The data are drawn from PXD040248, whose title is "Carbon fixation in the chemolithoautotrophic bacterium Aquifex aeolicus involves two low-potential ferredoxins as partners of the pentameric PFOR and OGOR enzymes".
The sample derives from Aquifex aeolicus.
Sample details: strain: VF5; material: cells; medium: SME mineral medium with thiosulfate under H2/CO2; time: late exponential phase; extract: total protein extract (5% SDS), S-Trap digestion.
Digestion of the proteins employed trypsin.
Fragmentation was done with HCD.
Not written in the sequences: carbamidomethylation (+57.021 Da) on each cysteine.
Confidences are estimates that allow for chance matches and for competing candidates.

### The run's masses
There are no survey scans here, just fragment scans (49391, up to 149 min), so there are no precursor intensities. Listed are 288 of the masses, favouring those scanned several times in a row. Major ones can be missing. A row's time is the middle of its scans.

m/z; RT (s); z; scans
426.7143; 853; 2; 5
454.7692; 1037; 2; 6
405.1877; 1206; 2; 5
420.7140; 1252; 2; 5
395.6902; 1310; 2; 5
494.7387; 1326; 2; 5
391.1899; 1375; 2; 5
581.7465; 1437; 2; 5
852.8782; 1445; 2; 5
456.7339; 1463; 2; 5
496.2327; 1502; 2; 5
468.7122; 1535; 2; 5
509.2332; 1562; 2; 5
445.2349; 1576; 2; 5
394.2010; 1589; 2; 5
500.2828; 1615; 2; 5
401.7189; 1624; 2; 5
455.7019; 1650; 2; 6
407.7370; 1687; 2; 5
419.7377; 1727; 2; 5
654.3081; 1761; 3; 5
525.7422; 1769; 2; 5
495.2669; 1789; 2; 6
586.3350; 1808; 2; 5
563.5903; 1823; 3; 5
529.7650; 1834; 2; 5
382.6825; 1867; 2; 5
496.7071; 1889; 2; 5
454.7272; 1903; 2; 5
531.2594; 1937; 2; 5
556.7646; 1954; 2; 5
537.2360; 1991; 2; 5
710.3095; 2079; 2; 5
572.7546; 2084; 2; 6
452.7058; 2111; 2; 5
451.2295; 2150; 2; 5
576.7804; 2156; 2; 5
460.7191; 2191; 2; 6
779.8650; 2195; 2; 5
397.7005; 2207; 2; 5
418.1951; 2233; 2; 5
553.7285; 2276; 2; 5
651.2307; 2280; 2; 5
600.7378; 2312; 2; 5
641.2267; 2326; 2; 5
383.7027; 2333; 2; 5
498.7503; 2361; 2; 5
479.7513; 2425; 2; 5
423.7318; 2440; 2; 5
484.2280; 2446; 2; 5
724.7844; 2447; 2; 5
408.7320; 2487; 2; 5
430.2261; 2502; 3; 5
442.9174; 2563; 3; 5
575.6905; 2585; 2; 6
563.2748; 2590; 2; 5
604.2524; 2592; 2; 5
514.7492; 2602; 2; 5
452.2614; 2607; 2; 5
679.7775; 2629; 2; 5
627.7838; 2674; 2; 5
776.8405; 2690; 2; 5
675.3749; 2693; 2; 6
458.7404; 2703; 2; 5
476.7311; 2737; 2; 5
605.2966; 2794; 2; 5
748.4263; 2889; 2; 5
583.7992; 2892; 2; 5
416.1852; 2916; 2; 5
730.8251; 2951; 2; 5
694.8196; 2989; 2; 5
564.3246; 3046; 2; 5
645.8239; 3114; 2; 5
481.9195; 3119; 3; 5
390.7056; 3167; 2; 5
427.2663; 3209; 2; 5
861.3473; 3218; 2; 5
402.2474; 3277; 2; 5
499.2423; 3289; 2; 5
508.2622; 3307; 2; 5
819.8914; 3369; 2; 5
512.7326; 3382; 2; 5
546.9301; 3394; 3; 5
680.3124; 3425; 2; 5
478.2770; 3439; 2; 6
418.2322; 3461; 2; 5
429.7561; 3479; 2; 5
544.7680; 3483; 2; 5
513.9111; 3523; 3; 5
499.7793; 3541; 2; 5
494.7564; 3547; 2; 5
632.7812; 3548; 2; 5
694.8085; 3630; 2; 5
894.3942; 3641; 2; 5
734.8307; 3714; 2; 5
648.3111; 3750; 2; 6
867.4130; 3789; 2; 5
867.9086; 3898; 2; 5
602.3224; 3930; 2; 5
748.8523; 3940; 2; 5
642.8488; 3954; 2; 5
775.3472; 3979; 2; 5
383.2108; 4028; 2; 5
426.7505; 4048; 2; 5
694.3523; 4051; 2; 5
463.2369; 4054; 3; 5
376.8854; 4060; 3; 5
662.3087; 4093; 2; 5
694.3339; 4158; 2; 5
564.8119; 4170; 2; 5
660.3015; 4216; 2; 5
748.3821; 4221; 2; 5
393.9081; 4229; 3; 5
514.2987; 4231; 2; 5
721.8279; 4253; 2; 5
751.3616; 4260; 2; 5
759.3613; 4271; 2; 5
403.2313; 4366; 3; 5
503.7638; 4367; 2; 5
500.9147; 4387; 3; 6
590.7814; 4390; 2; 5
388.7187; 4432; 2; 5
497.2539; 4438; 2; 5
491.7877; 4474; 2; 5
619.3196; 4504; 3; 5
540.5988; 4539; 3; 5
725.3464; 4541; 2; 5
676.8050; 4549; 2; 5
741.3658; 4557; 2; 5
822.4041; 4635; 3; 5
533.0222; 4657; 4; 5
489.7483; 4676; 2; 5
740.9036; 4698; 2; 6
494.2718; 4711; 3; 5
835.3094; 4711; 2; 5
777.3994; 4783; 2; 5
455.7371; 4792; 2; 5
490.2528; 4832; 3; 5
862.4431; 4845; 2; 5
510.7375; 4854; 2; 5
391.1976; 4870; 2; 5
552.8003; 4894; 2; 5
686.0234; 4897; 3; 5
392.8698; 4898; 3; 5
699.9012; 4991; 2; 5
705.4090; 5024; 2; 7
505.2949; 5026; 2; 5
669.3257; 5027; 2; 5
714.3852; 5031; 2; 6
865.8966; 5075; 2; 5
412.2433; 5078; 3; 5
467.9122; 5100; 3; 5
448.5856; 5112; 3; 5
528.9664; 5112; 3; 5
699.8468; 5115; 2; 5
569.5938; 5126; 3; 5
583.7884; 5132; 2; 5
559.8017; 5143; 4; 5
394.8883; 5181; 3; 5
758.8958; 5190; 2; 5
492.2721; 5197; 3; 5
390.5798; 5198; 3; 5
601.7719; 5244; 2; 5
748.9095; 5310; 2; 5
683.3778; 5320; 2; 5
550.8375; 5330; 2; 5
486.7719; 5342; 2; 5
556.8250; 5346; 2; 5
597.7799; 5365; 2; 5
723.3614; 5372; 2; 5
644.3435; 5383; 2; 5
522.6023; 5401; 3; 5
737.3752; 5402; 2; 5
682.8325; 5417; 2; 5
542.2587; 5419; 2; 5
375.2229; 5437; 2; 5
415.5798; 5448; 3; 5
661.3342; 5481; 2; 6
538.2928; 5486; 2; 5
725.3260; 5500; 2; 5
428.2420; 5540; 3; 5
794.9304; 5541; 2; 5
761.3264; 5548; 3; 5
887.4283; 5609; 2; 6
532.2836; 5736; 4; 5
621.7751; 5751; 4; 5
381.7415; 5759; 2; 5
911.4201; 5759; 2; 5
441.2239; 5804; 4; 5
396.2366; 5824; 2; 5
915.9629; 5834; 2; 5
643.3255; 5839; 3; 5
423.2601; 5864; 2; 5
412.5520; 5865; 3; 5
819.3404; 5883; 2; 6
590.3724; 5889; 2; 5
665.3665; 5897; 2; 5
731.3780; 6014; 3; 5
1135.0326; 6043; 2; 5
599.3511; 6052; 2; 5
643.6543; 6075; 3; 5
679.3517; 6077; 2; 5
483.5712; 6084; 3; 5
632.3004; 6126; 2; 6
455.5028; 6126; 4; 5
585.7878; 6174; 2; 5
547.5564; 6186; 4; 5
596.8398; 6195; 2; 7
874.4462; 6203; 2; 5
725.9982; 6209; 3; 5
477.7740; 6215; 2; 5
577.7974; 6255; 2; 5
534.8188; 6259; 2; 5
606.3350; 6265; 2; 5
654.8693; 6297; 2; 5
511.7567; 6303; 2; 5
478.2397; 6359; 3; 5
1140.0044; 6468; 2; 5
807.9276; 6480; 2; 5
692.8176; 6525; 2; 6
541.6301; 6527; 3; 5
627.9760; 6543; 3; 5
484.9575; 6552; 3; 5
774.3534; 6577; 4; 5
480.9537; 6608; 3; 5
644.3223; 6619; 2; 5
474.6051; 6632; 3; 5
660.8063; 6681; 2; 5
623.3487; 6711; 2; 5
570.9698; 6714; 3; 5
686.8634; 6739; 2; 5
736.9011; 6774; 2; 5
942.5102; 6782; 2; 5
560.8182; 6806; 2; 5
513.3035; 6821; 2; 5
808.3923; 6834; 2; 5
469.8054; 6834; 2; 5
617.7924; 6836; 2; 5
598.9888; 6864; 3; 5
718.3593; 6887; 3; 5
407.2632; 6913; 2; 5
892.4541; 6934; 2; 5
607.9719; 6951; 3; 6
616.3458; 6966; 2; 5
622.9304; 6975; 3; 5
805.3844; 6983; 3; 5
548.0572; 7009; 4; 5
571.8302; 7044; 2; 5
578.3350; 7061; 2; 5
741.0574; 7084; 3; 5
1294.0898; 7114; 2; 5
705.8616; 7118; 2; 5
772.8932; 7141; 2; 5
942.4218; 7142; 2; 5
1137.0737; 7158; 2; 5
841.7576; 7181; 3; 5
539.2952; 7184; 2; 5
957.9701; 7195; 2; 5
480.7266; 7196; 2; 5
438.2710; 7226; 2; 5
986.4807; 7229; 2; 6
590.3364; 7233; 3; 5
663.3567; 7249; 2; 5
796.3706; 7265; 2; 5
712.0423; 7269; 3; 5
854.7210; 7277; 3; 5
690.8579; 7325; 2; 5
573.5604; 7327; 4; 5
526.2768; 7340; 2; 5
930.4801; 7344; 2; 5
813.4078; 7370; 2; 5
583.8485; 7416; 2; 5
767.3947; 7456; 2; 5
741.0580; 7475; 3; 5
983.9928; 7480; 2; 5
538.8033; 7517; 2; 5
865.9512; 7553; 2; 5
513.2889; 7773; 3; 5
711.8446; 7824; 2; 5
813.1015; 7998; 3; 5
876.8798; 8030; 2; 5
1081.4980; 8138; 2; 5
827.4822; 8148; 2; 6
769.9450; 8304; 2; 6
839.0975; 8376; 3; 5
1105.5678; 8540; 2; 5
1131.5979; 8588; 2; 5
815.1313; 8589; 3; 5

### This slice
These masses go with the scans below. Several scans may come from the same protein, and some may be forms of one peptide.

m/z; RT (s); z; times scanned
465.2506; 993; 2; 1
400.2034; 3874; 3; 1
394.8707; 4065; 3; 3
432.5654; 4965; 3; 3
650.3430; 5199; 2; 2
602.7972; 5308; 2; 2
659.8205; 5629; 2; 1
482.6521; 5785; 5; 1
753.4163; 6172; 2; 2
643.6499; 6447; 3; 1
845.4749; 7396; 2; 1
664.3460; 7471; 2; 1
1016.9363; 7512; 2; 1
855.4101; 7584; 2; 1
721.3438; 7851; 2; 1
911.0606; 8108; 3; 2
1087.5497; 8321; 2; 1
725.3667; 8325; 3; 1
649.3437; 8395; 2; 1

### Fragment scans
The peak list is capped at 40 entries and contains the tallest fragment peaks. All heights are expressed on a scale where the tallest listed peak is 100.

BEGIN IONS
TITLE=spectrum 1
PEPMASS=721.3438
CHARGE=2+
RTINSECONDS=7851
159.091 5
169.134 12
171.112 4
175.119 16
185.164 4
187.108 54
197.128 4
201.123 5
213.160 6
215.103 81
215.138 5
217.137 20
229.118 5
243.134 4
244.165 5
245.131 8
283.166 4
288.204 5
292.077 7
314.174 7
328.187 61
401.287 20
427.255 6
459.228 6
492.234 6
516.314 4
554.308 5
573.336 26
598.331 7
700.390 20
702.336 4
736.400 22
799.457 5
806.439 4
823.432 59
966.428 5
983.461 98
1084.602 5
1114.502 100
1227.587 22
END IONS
Annotation:
y(1) +R	175.119
y(2) +L	288.204
y(3) +L	401.287
y(4) +D	516.314
y(5) +G	573.336
y(6) +Y	736.400
y(7) +S	823.432
y(8) +C	983.461
y(8)²⁺	492.234
y(9) +M	1114.502
y(10) +I	1227.587
b(2) +DV	215.103
b(3) +I	328.187
b(4) +M	459.228
y(8)-NH3	966.428
a(2)	187.108
internal VI-CO	185.164
internal DL-CO	201.123
internal VI	213.160
internal IM-CO	217.137
internal DL	229.118
internal IM	245.131
internal MC	292.077
Candidates: {"DVIMCSYGDLLR": "99%"}
From: Hydrogenase expression/formation protein HypD (hypD, O67225)

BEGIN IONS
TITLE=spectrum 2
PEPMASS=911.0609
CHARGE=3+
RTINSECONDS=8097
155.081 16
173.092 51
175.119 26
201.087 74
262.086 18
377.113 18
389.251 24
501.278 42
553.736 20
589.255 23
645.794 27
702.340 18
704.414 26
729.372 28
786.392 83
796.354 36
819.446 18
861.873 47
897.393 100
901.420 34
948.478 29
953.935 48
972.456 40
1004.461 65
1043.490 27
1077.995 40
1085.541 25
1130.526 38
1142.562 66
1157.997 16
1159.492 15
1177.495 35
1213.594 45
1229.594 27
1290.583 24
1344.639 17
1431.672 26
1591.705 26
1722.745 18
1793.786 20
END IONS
Annotation:
y(1) +R	175.119
y(3) +TL	389.251
y(6) +AMI	704.414
y(7) +D	819.446
y(8) +E	948.478
y(9) +H	1085.541
y(10) +G	1142.562
y(11) +A	1213.594
y(12) +M	1344.639
y(13) +S	1431.672
y(14) +C	1591.705
y(14)²⁺	796.354
y(15) +M	1722.745
y(15)²⁺	861.873
y(16) +A	1793.786
y(16)²⁺	897.393
y(17)²⁺ +I	953.935
y(18)²⁺ +T	1004.461
y(19)²⁺ +F	1077.995
b(2) +AE	201.087
a(2)	173.092
internal TDC	377.113
Candidates: {"AETDCFTIAMCSMAGHEDAMITLR": "99%"}
From: Carbon monoxide dehydrogenase (aq_1192, O67252)

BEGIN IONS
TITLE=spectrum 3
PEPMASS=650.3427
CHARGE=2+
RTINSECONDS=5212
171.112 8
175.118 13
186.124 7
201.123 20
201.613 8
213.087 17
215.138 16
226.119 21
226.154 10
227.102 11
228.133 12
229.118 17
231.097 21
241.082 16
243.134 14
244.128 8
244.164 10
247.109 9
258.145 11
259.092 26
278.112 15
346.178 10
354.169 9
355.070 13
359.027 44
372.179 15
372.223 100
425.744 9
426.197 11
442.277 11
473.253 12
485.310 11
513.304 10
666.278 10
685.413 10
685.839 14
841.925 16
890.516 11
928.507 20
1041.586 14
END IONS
Annotation:
y(3) +PQK	372.223
y(4) +L	485.310
y(6) +SL	685.413
y(8) +EN	928.507
y(9) +I	1041.586
b(2) +EE	259.092
b(3) +I	372.179
y(2)-NH3	258.145
b(2)-H2O	241.082
b(3)-H2O	354.169
a(2)	231.097
Candidates: {"EEIENSLLPQK": "99%"}
From: Polymerase nucleotidyl transferase domain-containing protein (aq_507, O66796)

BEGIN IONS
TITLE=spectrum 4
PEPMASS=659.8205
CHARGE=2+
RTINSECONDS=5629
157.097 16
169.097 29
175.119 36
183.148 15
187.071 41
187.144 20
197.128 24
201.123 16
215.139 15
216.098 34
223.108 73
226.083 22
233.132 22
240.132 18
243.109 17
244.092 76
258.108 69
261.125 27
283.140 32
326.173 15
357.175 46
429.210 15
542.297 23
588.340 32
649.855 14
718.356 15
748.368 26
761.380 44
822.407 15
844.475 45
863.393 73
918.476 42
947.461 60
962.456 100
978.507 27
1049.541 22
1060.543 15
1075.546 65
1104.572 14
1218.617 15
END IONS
Annotation:
y(1) +R	175.119
y(6)	748.368
y(7) +D	863.393
y(8) +V	962.456
y(9) +I	1075.546
b(2) +NE	244.092
b(3) +I	357.175
b(2)-H2O	226.083
a(2)	216.098
Candidates: {"NEIVDEEIAMR": "99%"}
From: Carbon monoxide dehydrogenase (aq_1192, O67252)

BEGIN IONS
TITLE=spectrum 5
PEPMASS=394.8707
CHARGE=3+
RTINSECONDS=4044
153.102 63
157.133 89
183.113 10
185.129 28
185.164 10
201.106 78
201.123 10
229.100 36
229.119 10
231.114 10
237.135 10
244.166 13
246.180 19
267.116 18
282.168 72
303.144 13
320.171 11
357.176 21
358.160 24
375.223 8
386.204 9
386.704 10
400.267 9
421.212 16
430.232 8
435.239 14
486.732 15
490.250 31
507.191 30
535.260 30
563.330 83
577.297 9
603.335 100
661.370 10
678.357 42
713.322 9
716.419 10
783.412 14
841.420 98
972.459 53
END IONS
Annotation:
y(2) +PK	244.166
y(3) +R	400.267
y(4) +Y	563.330
y(4)²⁺	282.168
y(5) +D	678.357
y(6) +Y	841.420
y(6)²⁺	421.212
y(7) +M	972.459
y(7)²⁺	486.732
y(8)²⁺ +P	535.260
y(8)³⁺	357.176
internal PMYD	507.191
Candidates: {"IPMYDYRPK": "99%"}
From: Carbon monoxide dehydrogenase (aq_1192, O67252)

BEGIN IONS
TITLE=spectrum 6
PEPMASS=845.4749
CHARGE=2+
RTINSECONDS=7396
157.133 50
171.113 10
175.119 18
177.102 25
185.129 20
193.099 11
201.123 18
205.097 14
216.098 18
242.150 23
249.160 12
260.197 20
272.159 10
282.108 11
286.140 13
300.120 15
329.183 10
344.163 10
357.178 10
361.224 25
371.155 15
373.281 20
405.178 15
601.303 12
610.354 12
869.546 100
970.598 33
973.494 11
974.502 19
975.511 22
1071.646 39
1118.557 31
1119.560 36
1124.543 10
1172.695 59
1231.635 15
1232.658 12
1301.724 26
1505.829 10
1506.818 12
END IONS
Annotation:
y(2) +IK	260.197
y(3) +L	373.281
y(8)	869.546
y(9) +T	970.598
y(10) +T	1071.646
y(11) +T	1172.695
y(12) +E	1301.724
y(14) +GF	1505.829
b(2) +AI	185.129
b(3) +G	242.150
b(6)-H2O	601.303
a(2)	157.133
internal IG	171.113
internal GF-CO	177.102
internal GF	205.097
internal TAV	272.159
internal PQTAVL	610.354
Candidates: {"AIGFETTTPQTAVLIK": "99%"}
From: Hydrogenase expression/formation protein HypD (hypD, O67225)

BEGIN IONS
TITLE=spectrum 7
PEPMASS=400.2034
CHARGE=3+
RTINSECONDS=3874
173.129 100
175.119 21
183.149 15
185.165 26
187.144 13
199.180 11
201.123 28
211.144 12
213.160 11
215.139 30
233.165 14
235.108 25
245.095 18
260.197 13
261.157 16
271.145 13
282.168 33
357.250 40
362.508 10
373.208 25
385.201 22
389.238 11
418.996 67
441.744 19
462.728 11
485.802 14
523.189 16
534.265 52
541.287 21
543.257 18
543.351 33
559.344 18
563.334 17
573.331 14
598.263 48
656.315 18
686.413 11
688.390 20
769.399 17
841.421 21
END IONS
Annotation:
y(4)	563.334
y(4)²⁺	282.168
y(6) +YD	841.421
y(8)²⁺ +PM[Oxidation]	543.257
y(8)³⁺	362.508
b(2) +IP	211.144
a(2)	183.149
Candidates: {"IPM[Oxidation]YDYRPK": "40%", "something unlisted": "60%"}
From: Carbon monoxide dehydrogenase (aq_1192, O67252), if the peptide is right

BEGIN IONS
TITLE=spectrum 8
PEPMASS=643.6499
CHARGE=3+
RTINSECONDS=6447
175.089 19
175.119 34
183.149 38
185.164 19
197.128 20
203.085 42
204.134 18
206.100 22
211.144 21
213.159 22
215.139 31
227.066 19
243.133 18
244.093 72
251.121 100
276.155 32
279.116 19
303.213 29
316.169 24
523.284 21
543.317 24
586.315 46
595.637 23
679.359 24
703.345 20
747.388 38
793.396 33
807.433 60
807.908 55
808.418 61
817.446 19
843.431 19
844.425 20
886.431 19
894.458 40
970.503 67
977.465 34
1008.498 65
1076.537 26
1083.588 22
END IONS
Annotation: no ion series assigned
Candidates: no confident match

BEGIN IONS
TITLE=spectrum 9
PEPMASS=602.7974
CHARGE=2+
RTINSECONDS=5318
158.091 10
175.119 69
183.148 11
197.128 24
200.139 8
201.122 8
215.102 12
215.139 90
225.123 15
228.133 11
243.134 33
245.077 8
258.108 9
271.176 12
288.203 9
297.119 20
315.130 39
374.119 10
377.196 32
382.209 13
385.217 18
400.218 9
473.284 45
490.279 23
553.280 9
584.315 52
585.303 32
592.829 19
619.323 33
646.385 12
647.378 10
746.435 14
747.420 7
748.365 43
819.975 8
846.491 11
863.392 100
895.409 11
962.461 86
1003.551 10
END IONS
Against scan 4, the neutral mass is about 114.05 Da lighter. Shared peaks include scan 4's y(1), y(6), y(7) and y(8). Moved by the same mass: that scan's b(3) to 243.134 (b(2) here).
Annotation:
y(1) +R	175.119
y(3) +AM	377.196
y(4) +I	490.279
y(5) +E	619.323
y(6) +E	748.365
y(7) +D	863.392
y(8) +V	962.461
b(2) +EI	243.134
y(1)-NH3	158.091
b(2)-H2O	225.123
a(2)	215.139
internal VD	215.102
internal DE	245.077
internal DEE	374.119
Candidates: {"EIVDEEIAMR": "99%"}
From: Carbon monoxide dehydrogenase (aq_1192, O67252)

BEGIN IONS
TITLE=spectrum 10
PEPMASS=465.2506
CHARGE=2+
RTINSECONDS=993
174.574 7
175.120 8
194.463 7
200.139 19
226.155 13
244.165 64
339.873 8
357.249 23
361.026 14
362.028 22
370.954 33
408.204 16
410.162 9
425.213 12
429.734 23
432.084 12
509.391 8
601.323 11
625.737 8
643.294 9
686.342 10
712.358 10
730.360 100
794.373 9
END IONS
Annotation:
y(2) +PK	244.165
y(3) +L	357.249
y(5) +ED	601.323
y(6) +E	730.360
y(7)²⁺ +K	429.734
b(2) +AK	200.139
b(6)	686.342
y(2)-H2O	226.155
y(6)-H2O	712.358
Candidates: {"AKEEDLPK": "99%"}
From: N-acetyltransferase domain-containing protein (aq_1482, O67458)

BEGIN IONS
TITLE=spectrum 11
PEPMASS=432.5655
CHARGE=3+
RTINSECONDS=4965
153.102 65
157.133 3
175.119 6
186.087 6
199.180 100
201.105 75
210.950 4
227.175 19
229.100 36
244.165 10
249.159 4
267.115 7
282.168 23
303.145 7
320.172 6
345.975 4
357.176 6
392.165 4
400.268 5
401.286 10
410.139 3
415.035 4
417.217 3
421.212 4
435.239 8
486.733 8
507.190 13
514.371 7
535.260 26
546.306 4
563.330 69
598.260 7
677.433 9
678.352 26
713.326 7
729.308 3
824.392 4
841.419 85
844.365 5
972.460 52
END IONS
Relative to scan 5, this peptide measures about 113.08 Da heavier. The peaks in common include scan 5's y(4)²⁺, y(5), y(6), y(6)²⁺, y(7), y(7)²⁺, y(8)²⁺ and y(8)³⁺.
Annotation:
y(2) +PK	244.165
y(3) +R	400.268
y(4) +Y	563.330
y(4)²⁺	282.168
y(5) +D	678.352
y(6) +Y	841.419
y(6)²⁺	421.212
y(7) +M	972.460
y(7)²⁺	486.733
y(8)²⁺ +P	535.260
y(8)³⁺	357.176
b(2) +II	227.175
y(4)-NH3	546.306
y(6)-NH3	824.392
a(2)	199.180
internal PM-CO	201.105
internal PM	229.100
internal YR	320.172
internal PMY	392.165
internal MYD	410.139
internal PMYD	507.190
internal YDYR	598.260
Candidates: {"IIPMYDYRPK": "99%"}
From: Carbon monoxide dehydrogenase (aq_1192, O67252)

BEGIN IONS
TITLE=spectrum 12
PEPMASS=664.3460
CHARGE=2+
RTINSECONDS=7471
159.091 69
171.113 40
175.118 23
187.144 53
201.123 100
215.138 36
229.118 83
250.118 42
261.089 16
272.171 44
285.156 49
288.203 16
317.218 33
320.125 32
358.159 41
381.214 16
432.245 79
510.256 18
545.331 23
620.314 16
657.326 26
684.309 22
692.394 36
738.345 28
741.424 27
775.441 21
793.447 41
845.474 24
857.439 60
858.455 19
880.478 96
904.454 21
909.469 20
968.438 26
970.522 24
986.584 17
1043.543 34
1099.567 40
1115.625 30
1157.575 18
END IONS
Annotation:
y(3) +AYK	381.214
y(4) +E	510.256
y(5) +F	657.326
y(7) +SI	857.439
y(8) +I	970.522
y(9) +E	1099.567
b(2) +VE	229.118
b(3) +E	358.159
a(2)	201.123
Candidates: {"VEEISIFEAYK": "90%"}
From: Hydrogenase expression/formation protein HypD (hypD, O67225)

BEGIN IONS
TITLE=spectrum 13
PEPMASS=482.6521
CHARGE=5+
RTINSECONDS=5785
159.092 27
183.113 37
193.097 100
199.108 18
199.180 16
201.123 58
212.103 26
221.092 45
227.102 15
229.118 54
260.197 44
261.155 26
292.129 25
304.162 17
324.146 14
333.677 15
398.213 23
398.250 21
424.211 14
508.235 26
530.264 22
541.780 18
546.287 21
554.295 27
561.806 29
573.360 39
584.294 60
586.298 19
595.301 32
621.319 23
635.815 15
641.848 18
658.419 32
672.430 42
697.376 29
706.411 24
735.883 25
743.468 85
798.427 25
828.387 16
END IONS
Annotation:
y(2) +NK	261.155
y(3) +H	398.213
y(4) +W	584.294
y(5) +I	697.376
y(6) +T	798.427
y(9)²⁺ +PNL	561.806
y(12)²⁺ +PNH	735.883
b(2) +ID	229.118
a(2)	201.123
imm(W)	159.092
Candidates: {"IDPEKEINPNHPNLTIWHNK": "90%"}
From: Carbon monoxide dehydrogenase (aq_1192, O67252)

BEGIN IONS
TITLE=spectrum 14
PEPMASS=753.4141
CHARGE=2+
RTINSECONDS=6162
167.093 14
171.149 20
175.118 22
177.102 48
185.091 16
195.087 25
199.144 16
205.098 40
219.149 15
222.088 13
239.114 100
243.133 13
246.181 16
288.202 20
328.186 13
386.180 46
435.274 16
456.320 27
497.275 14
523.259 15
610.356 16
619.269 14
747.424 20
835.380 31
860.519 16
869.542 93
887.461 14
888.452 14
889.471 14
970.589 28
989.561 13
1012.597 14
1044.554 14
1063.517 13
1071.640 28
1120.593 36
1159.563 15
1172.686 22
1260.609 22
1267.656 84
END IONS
Relative to scan 6, the neutral mass is about 184.12 Da lighter. Shared peaks include that scan's y(8), y(9), y(10) and y(11).
Annotation:
y(8)	869.542
y(8)²⁺	435.274
y(9) +T	970.589
y(10) +T	1071.640
y(11) +T	1172.686
b(2) +GF	205.098
b(6)-H2O	619.269
a(2)	177.102
internal PQTAVL	610.356
Candidates: {"GFETTTPQTAVLIK": "90%"}
From: Hydrogenase expression/formation protein HypD (hypD, O67225)

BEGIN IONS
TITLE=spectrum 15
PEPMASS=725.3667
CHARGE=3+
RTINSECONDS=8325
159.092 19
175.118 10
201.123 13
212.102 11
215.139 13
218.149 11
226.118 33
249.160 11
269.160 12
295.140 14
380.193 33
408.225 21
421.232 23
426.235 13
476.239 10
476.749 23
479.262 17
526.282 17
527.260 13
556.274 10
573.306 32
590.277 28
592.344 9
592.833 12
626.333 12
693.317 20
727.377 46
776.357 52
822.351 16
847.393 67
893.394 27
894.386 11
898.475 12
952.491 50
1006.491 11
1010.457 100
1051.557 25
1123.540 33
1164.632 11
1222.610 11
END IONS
Annotation:
y(2) +AK	218.149
y(4) +EE	476.239
y(5) +N	590.277
y(6) +W	776.357
y(7) +A	847.393
y(8) +Y	1010.457
y(9) +L	1123.540
y(10) +V	1222.610
b(2) +NP	212.102
b(4) +TI	426.235
b(5) +F	573.306
b(7) +PG	727.377
b(9) +PQ	952.491
b(10) +V	1051.557
b(11) +L	1164.632
y(2)-NH3	201.123
b(3)-H2O	295.140
b(4)-H2O	408.225
b(5)-NH3	556.274
internal TI	215.139
internal PQ	226.118
internal PGPQ	380.193
internal PGPQV	479.262
internal PGPQVL	592.344
imm(W)	159.092
Candidates: {"NPTIFPGPQVLYAWNEEAK": "95%", "PNTIFPGPQVLYAWNEEAK": "5%"}
The peaks leave doubt about the order of one residue pair.
From: Carbon monoxide dehydrogenase (aq_1192, O67252)

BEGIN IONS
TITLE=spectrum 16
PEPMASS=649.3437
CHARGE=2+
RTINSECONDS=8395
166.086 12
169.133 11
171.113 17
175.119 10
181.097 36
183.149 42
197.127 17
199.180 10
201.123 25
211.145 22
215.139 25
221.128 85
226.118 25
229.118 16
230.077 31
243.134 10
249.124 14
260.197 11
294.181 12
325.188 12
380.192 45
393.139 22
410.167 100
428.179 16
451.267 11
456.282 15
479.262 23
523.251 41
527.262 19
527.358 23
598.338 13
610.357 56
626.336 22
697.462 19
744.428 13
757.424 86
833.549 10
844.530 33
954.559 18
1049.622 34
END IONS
Annotation:
y(4)	456.282
y(6) +PG	610.357
y(7) +F	757.424
b(2) +DN	230.077
b(4) +PT	428.179
b(4)-H2O	410.167
b(5)-H2O	523.251
internal PQV	325.188
internal PGPQ	380.192
internal PGPQV	479.262
Candidates: {"DNPTIFPGPQVL": "90%"}
From: Carbon monoxide dehydrogenase (aq_1192, O67252)

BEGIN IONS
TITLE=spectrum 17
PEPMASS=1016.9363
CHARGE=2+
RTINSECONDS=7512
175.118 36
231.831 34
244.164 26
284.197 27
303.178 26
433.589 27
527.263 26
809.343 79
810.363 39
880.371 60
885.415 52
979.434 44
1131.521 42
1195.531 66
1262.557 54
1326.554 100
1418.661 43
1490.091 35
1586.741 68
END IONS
Annotation: no ion series assigned
Candidates: unidentified

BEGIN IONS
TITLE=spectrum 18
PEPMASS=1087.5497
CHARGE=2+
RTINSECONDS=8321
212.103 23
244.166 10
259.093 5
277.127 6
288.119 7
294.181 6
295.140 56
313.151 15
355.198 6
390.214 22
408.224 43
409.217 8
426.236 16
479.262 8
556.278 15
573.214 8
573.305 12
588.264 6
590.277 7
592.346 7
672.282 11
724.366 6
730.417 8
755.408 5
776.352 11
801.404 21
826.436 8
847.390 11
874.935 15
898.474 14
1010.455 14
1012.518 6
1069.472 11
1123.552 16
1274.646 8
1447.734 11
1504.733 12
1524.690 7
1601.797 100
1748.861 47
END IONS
Same neutral mass as scan 15, in a different charge state and at about the same time. Recurring here: scan 15's b(2), b(4), b(5), y(5), y(6), y(7), y(8) and y(9).
Annotation:
y(5)	590.277
y(6) +W	776.352
y(7) +A	847.390
y(8) +Y	1010.455
y(9) +L	1123.552
y(12) +PQV	1447.734
y(12)²⁺	724.366
y(13) +G	1504.733
y(14) +P	1601.797
y(14)²⁺	801.404
y(15) +F	1748.861
y(15)²⁺	874.935
b(2) +NP	212.103
b(3) +T	313.151
b(4) +I	426.236
b(5) +F	573.305
b(3)-H2O	295.140
b(4)-H2O	408.224
b(5)-NH3	556.278
internal EE	259.093
internal PGPQV	479.262
internal PGPQVL	592.346
Candidates: {"NPTIFPGPQVLYAWNEEAK": "99%"}
From: Carbon monoxide dehydrogenase (aq_1192, O67252)

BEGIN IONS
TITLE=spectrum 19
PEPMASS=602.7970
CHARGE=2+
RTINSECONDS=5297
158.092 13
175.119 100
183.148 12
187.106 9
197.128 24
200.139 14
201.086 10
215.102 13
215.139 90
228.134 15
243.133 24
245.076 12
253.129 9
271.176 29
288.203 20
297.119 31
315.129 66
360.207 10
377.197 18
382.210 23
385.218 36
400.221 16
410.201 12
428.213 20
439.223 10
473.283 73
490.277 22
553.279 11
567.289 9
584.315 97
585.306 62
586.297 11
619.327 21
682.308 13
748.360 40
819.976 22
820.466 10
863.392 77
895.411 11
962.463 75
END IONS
Same precursor as scan 9 and at about the same time. Shared peaks include scan 9's b(2), y(1), y(3), y(4), y(5), y(6), y(7) and y(8).
Annotation:
y(1) +R	175.119
y(3) +AM	377.197
y(4) +I	490.277
y(5) +E	619.327
y(6) +E	748.360
y(7) +D	863.392
y(8) +V	962.463
b(2) +EI	243.133
y(1)-NH3	158.092
b(4)-H2O	439.223
a(2)	215.139
internal VD-CO	187.106
internal VD	215.102
internal DE	245.076
Candidates: {"EIVDEEIAMR": "99%"}
From: Carbon monoxide dehydrogenase (aq_1192, O67252)

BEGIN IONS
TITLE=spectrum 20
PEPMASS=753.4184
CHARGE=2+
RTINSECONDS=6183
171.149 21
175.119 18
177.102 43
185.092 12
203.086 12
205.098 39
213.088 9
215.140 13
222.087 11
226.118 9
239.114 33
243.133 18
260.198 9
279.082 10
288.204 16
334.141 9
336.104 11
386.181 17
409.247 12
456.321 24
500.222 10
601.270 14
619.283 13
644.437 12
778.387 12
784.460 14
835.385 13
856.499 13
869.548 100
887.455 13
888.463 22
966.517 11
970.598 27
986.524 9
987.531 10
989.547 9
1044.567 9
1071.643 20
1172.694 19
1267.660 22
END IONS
Same precursor as scan 14 and at about the same time. The peaks in common include scan 14's b(2), y(8), y(9), y(10) and y(11).
Annotation:
y(2) +IK	260.198
y(6)	644.437
y(8) +PQ	869.548
y(9) +T	970.598
y(10) +T	1071.643
y(11) +T	1172.694
b(2) +GF	205.098
b(3) +E	334.141
a(2)	177.102
internal PQ	226.118
Candidates: {"GFETTTPQTAVLIK": "90%"}
From: Hydrogenase expression/formation protein HypD (hypD, O67225)

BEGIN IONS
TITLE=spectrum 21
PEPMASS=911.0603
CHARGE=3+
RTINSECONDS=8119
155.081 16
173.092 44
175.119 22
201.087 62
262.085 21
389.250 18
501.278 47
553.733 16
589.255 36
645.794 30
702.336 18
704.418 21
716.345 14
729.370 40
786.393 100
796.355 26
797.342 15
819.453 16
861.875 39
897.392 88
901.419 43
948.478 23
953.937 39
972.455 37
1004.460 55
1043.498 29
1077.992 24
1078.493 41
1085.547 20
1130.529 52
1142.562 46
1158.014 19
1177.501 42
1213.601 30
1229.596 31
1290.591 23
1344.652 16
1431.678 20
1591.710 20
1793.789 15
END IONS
The same precursor as scan 2 and at about the same time. Recurring here: scan 2's y(14), y(14)²⁺, y(15)²⁺, y(16), y(16)²⁺, y(17)²⁺, y(18)²⁺ and y(19)²⁺.
Annotation:
y(1) +R	175.119
y(3) +TL	389.250
y(6) +AMI	704.418
y(7) +D	819.453
y(8) +E	948.478
y(9) +H	1085.547
y(10) +G	1142.562
y(11) +A	1213.601
y(12) +M	1344.652
y(13) +S	1431.678
y(13)²⁺	716.345
y(14) +C	1591.710
y(14)²⁺	796.355
y(15)²⁺ +M	861.875
y(16) +A	1793.789
y(16)²⁺	897.392
y(17)²⁺ +I	953.937
y(18)²⁺ +T	1004.460
y(19)²⁺ +F	1077.992
y(20)²⁺ +C	1158.014
b(2) +AE	201.087
a(2)	173.092
y(19)²⁺ M+1	1078.493
Candidates: {"AETDCFTIAMCSMAGHEDAMITLR": "99%"}
From: Carbon monoxide dehydrogenase (aq_1192, O67252)

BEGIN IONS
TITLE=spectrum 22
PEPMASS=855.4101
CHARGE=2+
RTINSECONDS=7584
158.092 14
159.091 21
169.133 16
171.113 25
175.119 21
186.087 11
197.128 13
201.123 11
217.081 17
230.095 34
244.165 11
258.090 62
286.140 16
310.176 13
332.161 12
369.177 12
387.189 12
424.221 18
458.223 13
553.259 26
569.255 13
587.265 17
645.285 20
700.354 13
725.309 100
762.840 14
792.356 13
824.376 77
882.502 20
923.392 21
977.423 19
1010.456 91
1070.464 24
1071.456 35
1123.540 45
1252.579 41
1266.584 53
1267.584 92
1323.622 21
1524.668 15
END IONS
Annotation:
y(2) +YK	310.176
y(3) +N	424.221
y(4) +E	553.259
y(6) +GD	725.309
y(7) +V	824.376
y(8) +W	1010.456
y(9) +L	1123.540
y(10) +E	1252.579
y(11) +A	1323.622
b(2) +GL	171.113
b(3) +D	286.140
b(4) +T	387.189
b(5) +A	458.223
b(6) +E	587.265
b(7) +L	700.354
b(4)-H2O	369.177
b(6)-H2O	569.255
internal DT	217.081
imm(W)	159.091
Candidates: {"GLDTAELWVGDENYK": "90%"}
From: N-acetyltransferase domain-containing protein (aq_1482, O67458)

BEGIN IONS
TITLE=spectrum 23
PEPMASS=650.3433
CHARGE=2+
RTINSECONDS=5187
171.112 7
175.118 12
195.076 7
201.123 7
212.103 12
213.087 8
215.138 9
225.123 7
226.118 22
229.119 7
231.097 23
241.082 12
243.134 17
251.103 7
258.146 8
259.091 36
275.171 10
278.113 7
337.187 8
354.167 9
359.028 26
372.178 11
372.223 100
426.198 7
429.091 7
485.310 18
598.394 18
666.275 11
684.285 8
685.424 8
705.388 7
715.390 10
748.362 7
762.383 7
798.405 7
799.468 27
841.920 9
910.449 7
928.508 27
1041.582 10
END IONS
The same precursor as scan 3 and at about the same time. The peaks in common include that scan's b(2), b(3), y(3), y(4), y(6), y(8) and y(9).
Annotation:
y(2) +QK	275.171
y(3) +P	372.223
y(4) +L	485.310
y(5) +L	598.394
y(6) +S	685.424
y(7) +N	799.468
y(8) +E	928.508
y(9) +I	1041.582
b(2) +EE	259.091
b(3) +I	372.178
y(2)-NH3	258.146
b(2)-H2O	241.082
b(3)-H2O	354.167
b(6)-H2O	684.285
b(8)-H2O	910.449
a(2)	231.097
internal SL	201.123
internal EI-CO	215.138
internal EI-H2O	225.123
internal PQ	226.118
internal EI	243.134
Candidates: {"EEIENSLLPQK": "99%"}
From: Polymerase nucleotidyl transferase domain-containing protein (aq_507, O66796)

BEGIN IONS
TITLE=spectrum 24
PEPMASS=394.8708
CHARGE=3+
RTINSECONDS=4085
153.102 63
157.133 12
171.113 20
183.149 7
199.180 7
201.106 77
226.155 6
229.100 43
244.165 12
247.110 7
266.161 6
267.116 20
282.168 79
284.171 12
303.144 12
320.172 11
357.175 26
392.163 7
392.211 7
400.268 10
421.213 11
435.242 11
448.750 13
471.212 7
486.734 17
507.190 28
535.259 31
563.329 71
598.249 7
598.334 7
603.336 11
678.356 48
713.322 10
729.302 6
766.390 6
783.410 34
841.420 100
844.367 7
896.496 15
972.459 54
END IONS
Same precursor as scan 5. Recurring here: scan 5's y(4)²⁺, y(5), y(6), y(6)²⁺, y(7), y(7)²⁺, y(8)²⁺ and y(8)³⁺.
Annotation:
y(2) +PK	244.165
y(3) +R	400.268
y(4) +Y	563.329
y(4)²⁺	282.168
y(5) +D	678.356
y(6) +Y	841.420
y(6)²⁺	421.213
y(7) +M	972.459
y(7)²⁺	486.734
y(8)²⁺ +P	535.259
y(8)³⁺	357.175
y(2)-H2O	226.155
a(2)	183.149
internal PM-CO	201.106
internal PM	229.100
internal YR	320.172
internal PMY	392.163
internal PMYD	507.190
Candidates: {"IPMYDYRPK": "99%"}
From: Carbon monoxide dehydrogenase (aq_1192, O67252)

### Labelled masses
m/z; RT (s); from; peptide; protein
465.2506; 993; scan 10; AKEEDLPK; N-acetyltransferase domain-containing protein (O67458)
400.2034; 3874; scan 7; IPM[Oxidation]YDYRPK (only a guess); Carbon monoxide dehydrogenase (O67252), if the peptide is right
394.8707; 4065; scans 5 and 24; IPMYDYRPK; Carbon monoxide dehydrogenase (O67252)
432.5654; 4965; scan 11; IIPMYDYRPK; Carbon monoxide dehydrogenase (O67252)
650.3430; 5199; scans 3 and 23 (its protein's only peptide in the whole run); EEIENSLLPQK; Polymerase nucleotidyl transferase domain-containing protein (O66796) (rests on one peptide)
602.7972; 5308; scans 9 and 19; EIVDEEIAMR; Carbon monoxide dehydrogenase (O67252)
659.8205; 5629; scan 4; NEIVDEEIAMR; Carbon monoxide dehydrogenase (O67252)
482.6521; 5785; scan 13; IDPEKEINPNHPNLTIWHNK; Carbon monoxide dehydrogenase (O67252)
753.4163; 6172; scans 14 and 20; GFETTTPQTAVLIK; hypD
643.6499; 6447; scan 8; not assigned; -
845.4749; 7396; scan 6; AIGFETTTPQTAVLIK; hypD
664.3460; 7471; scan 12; VEEISIFEAYK; hypD
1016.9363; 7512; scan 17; not assigned; -
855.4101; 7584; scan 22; GLDTAELWVGDENYK; N-acetyltransferase domain-containing protein (O67458)
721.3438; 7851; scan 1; DVIMCSYGDLLR; hypD
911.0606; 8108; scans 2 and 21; AETDCFTIAMCSMAGHEDAMITLR; Carbon monoxide dehydrogenase (O67252)
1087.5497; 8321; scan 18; NPTIFPGPQVLYAWNEEAK; Carbon monoxide dehydrogenase (O67252)
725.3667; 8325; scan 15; NPTIFPGPQVLYAWNEEAK; Carbon monoxide dehydrogenase (O67252)
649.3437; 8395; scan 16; DNPTIFPGPQVL; Carbon monoxide dehydrogenase (O67252)

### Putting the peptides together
- Scans 1, 6, 12, 14 and 20: 4 peptides of Hydrogenase expression/formation protein HypD (hypD, O67225). These scans cover residues 3-13, 91-102 and 146-161 of its 380 residues.
- Scans 2, 4, 5, 9, 11, 13, 15, 16, 18, 19, 21 and 24: 8 peptides of Carbon monoxide dehydrogenase (aq_1192, O67252). These scans cover residues 32-42, 52-71, 88-97, 101-120 and 143-166 of its 189 residues. Scan 7 may belong here too.
- Scans 10 and 22: 2 peptides of N-acetyltransferase domain-containing protein (aq_1482, O67458). These scans cover residues 14-21 and 120-134 of its 161 residues.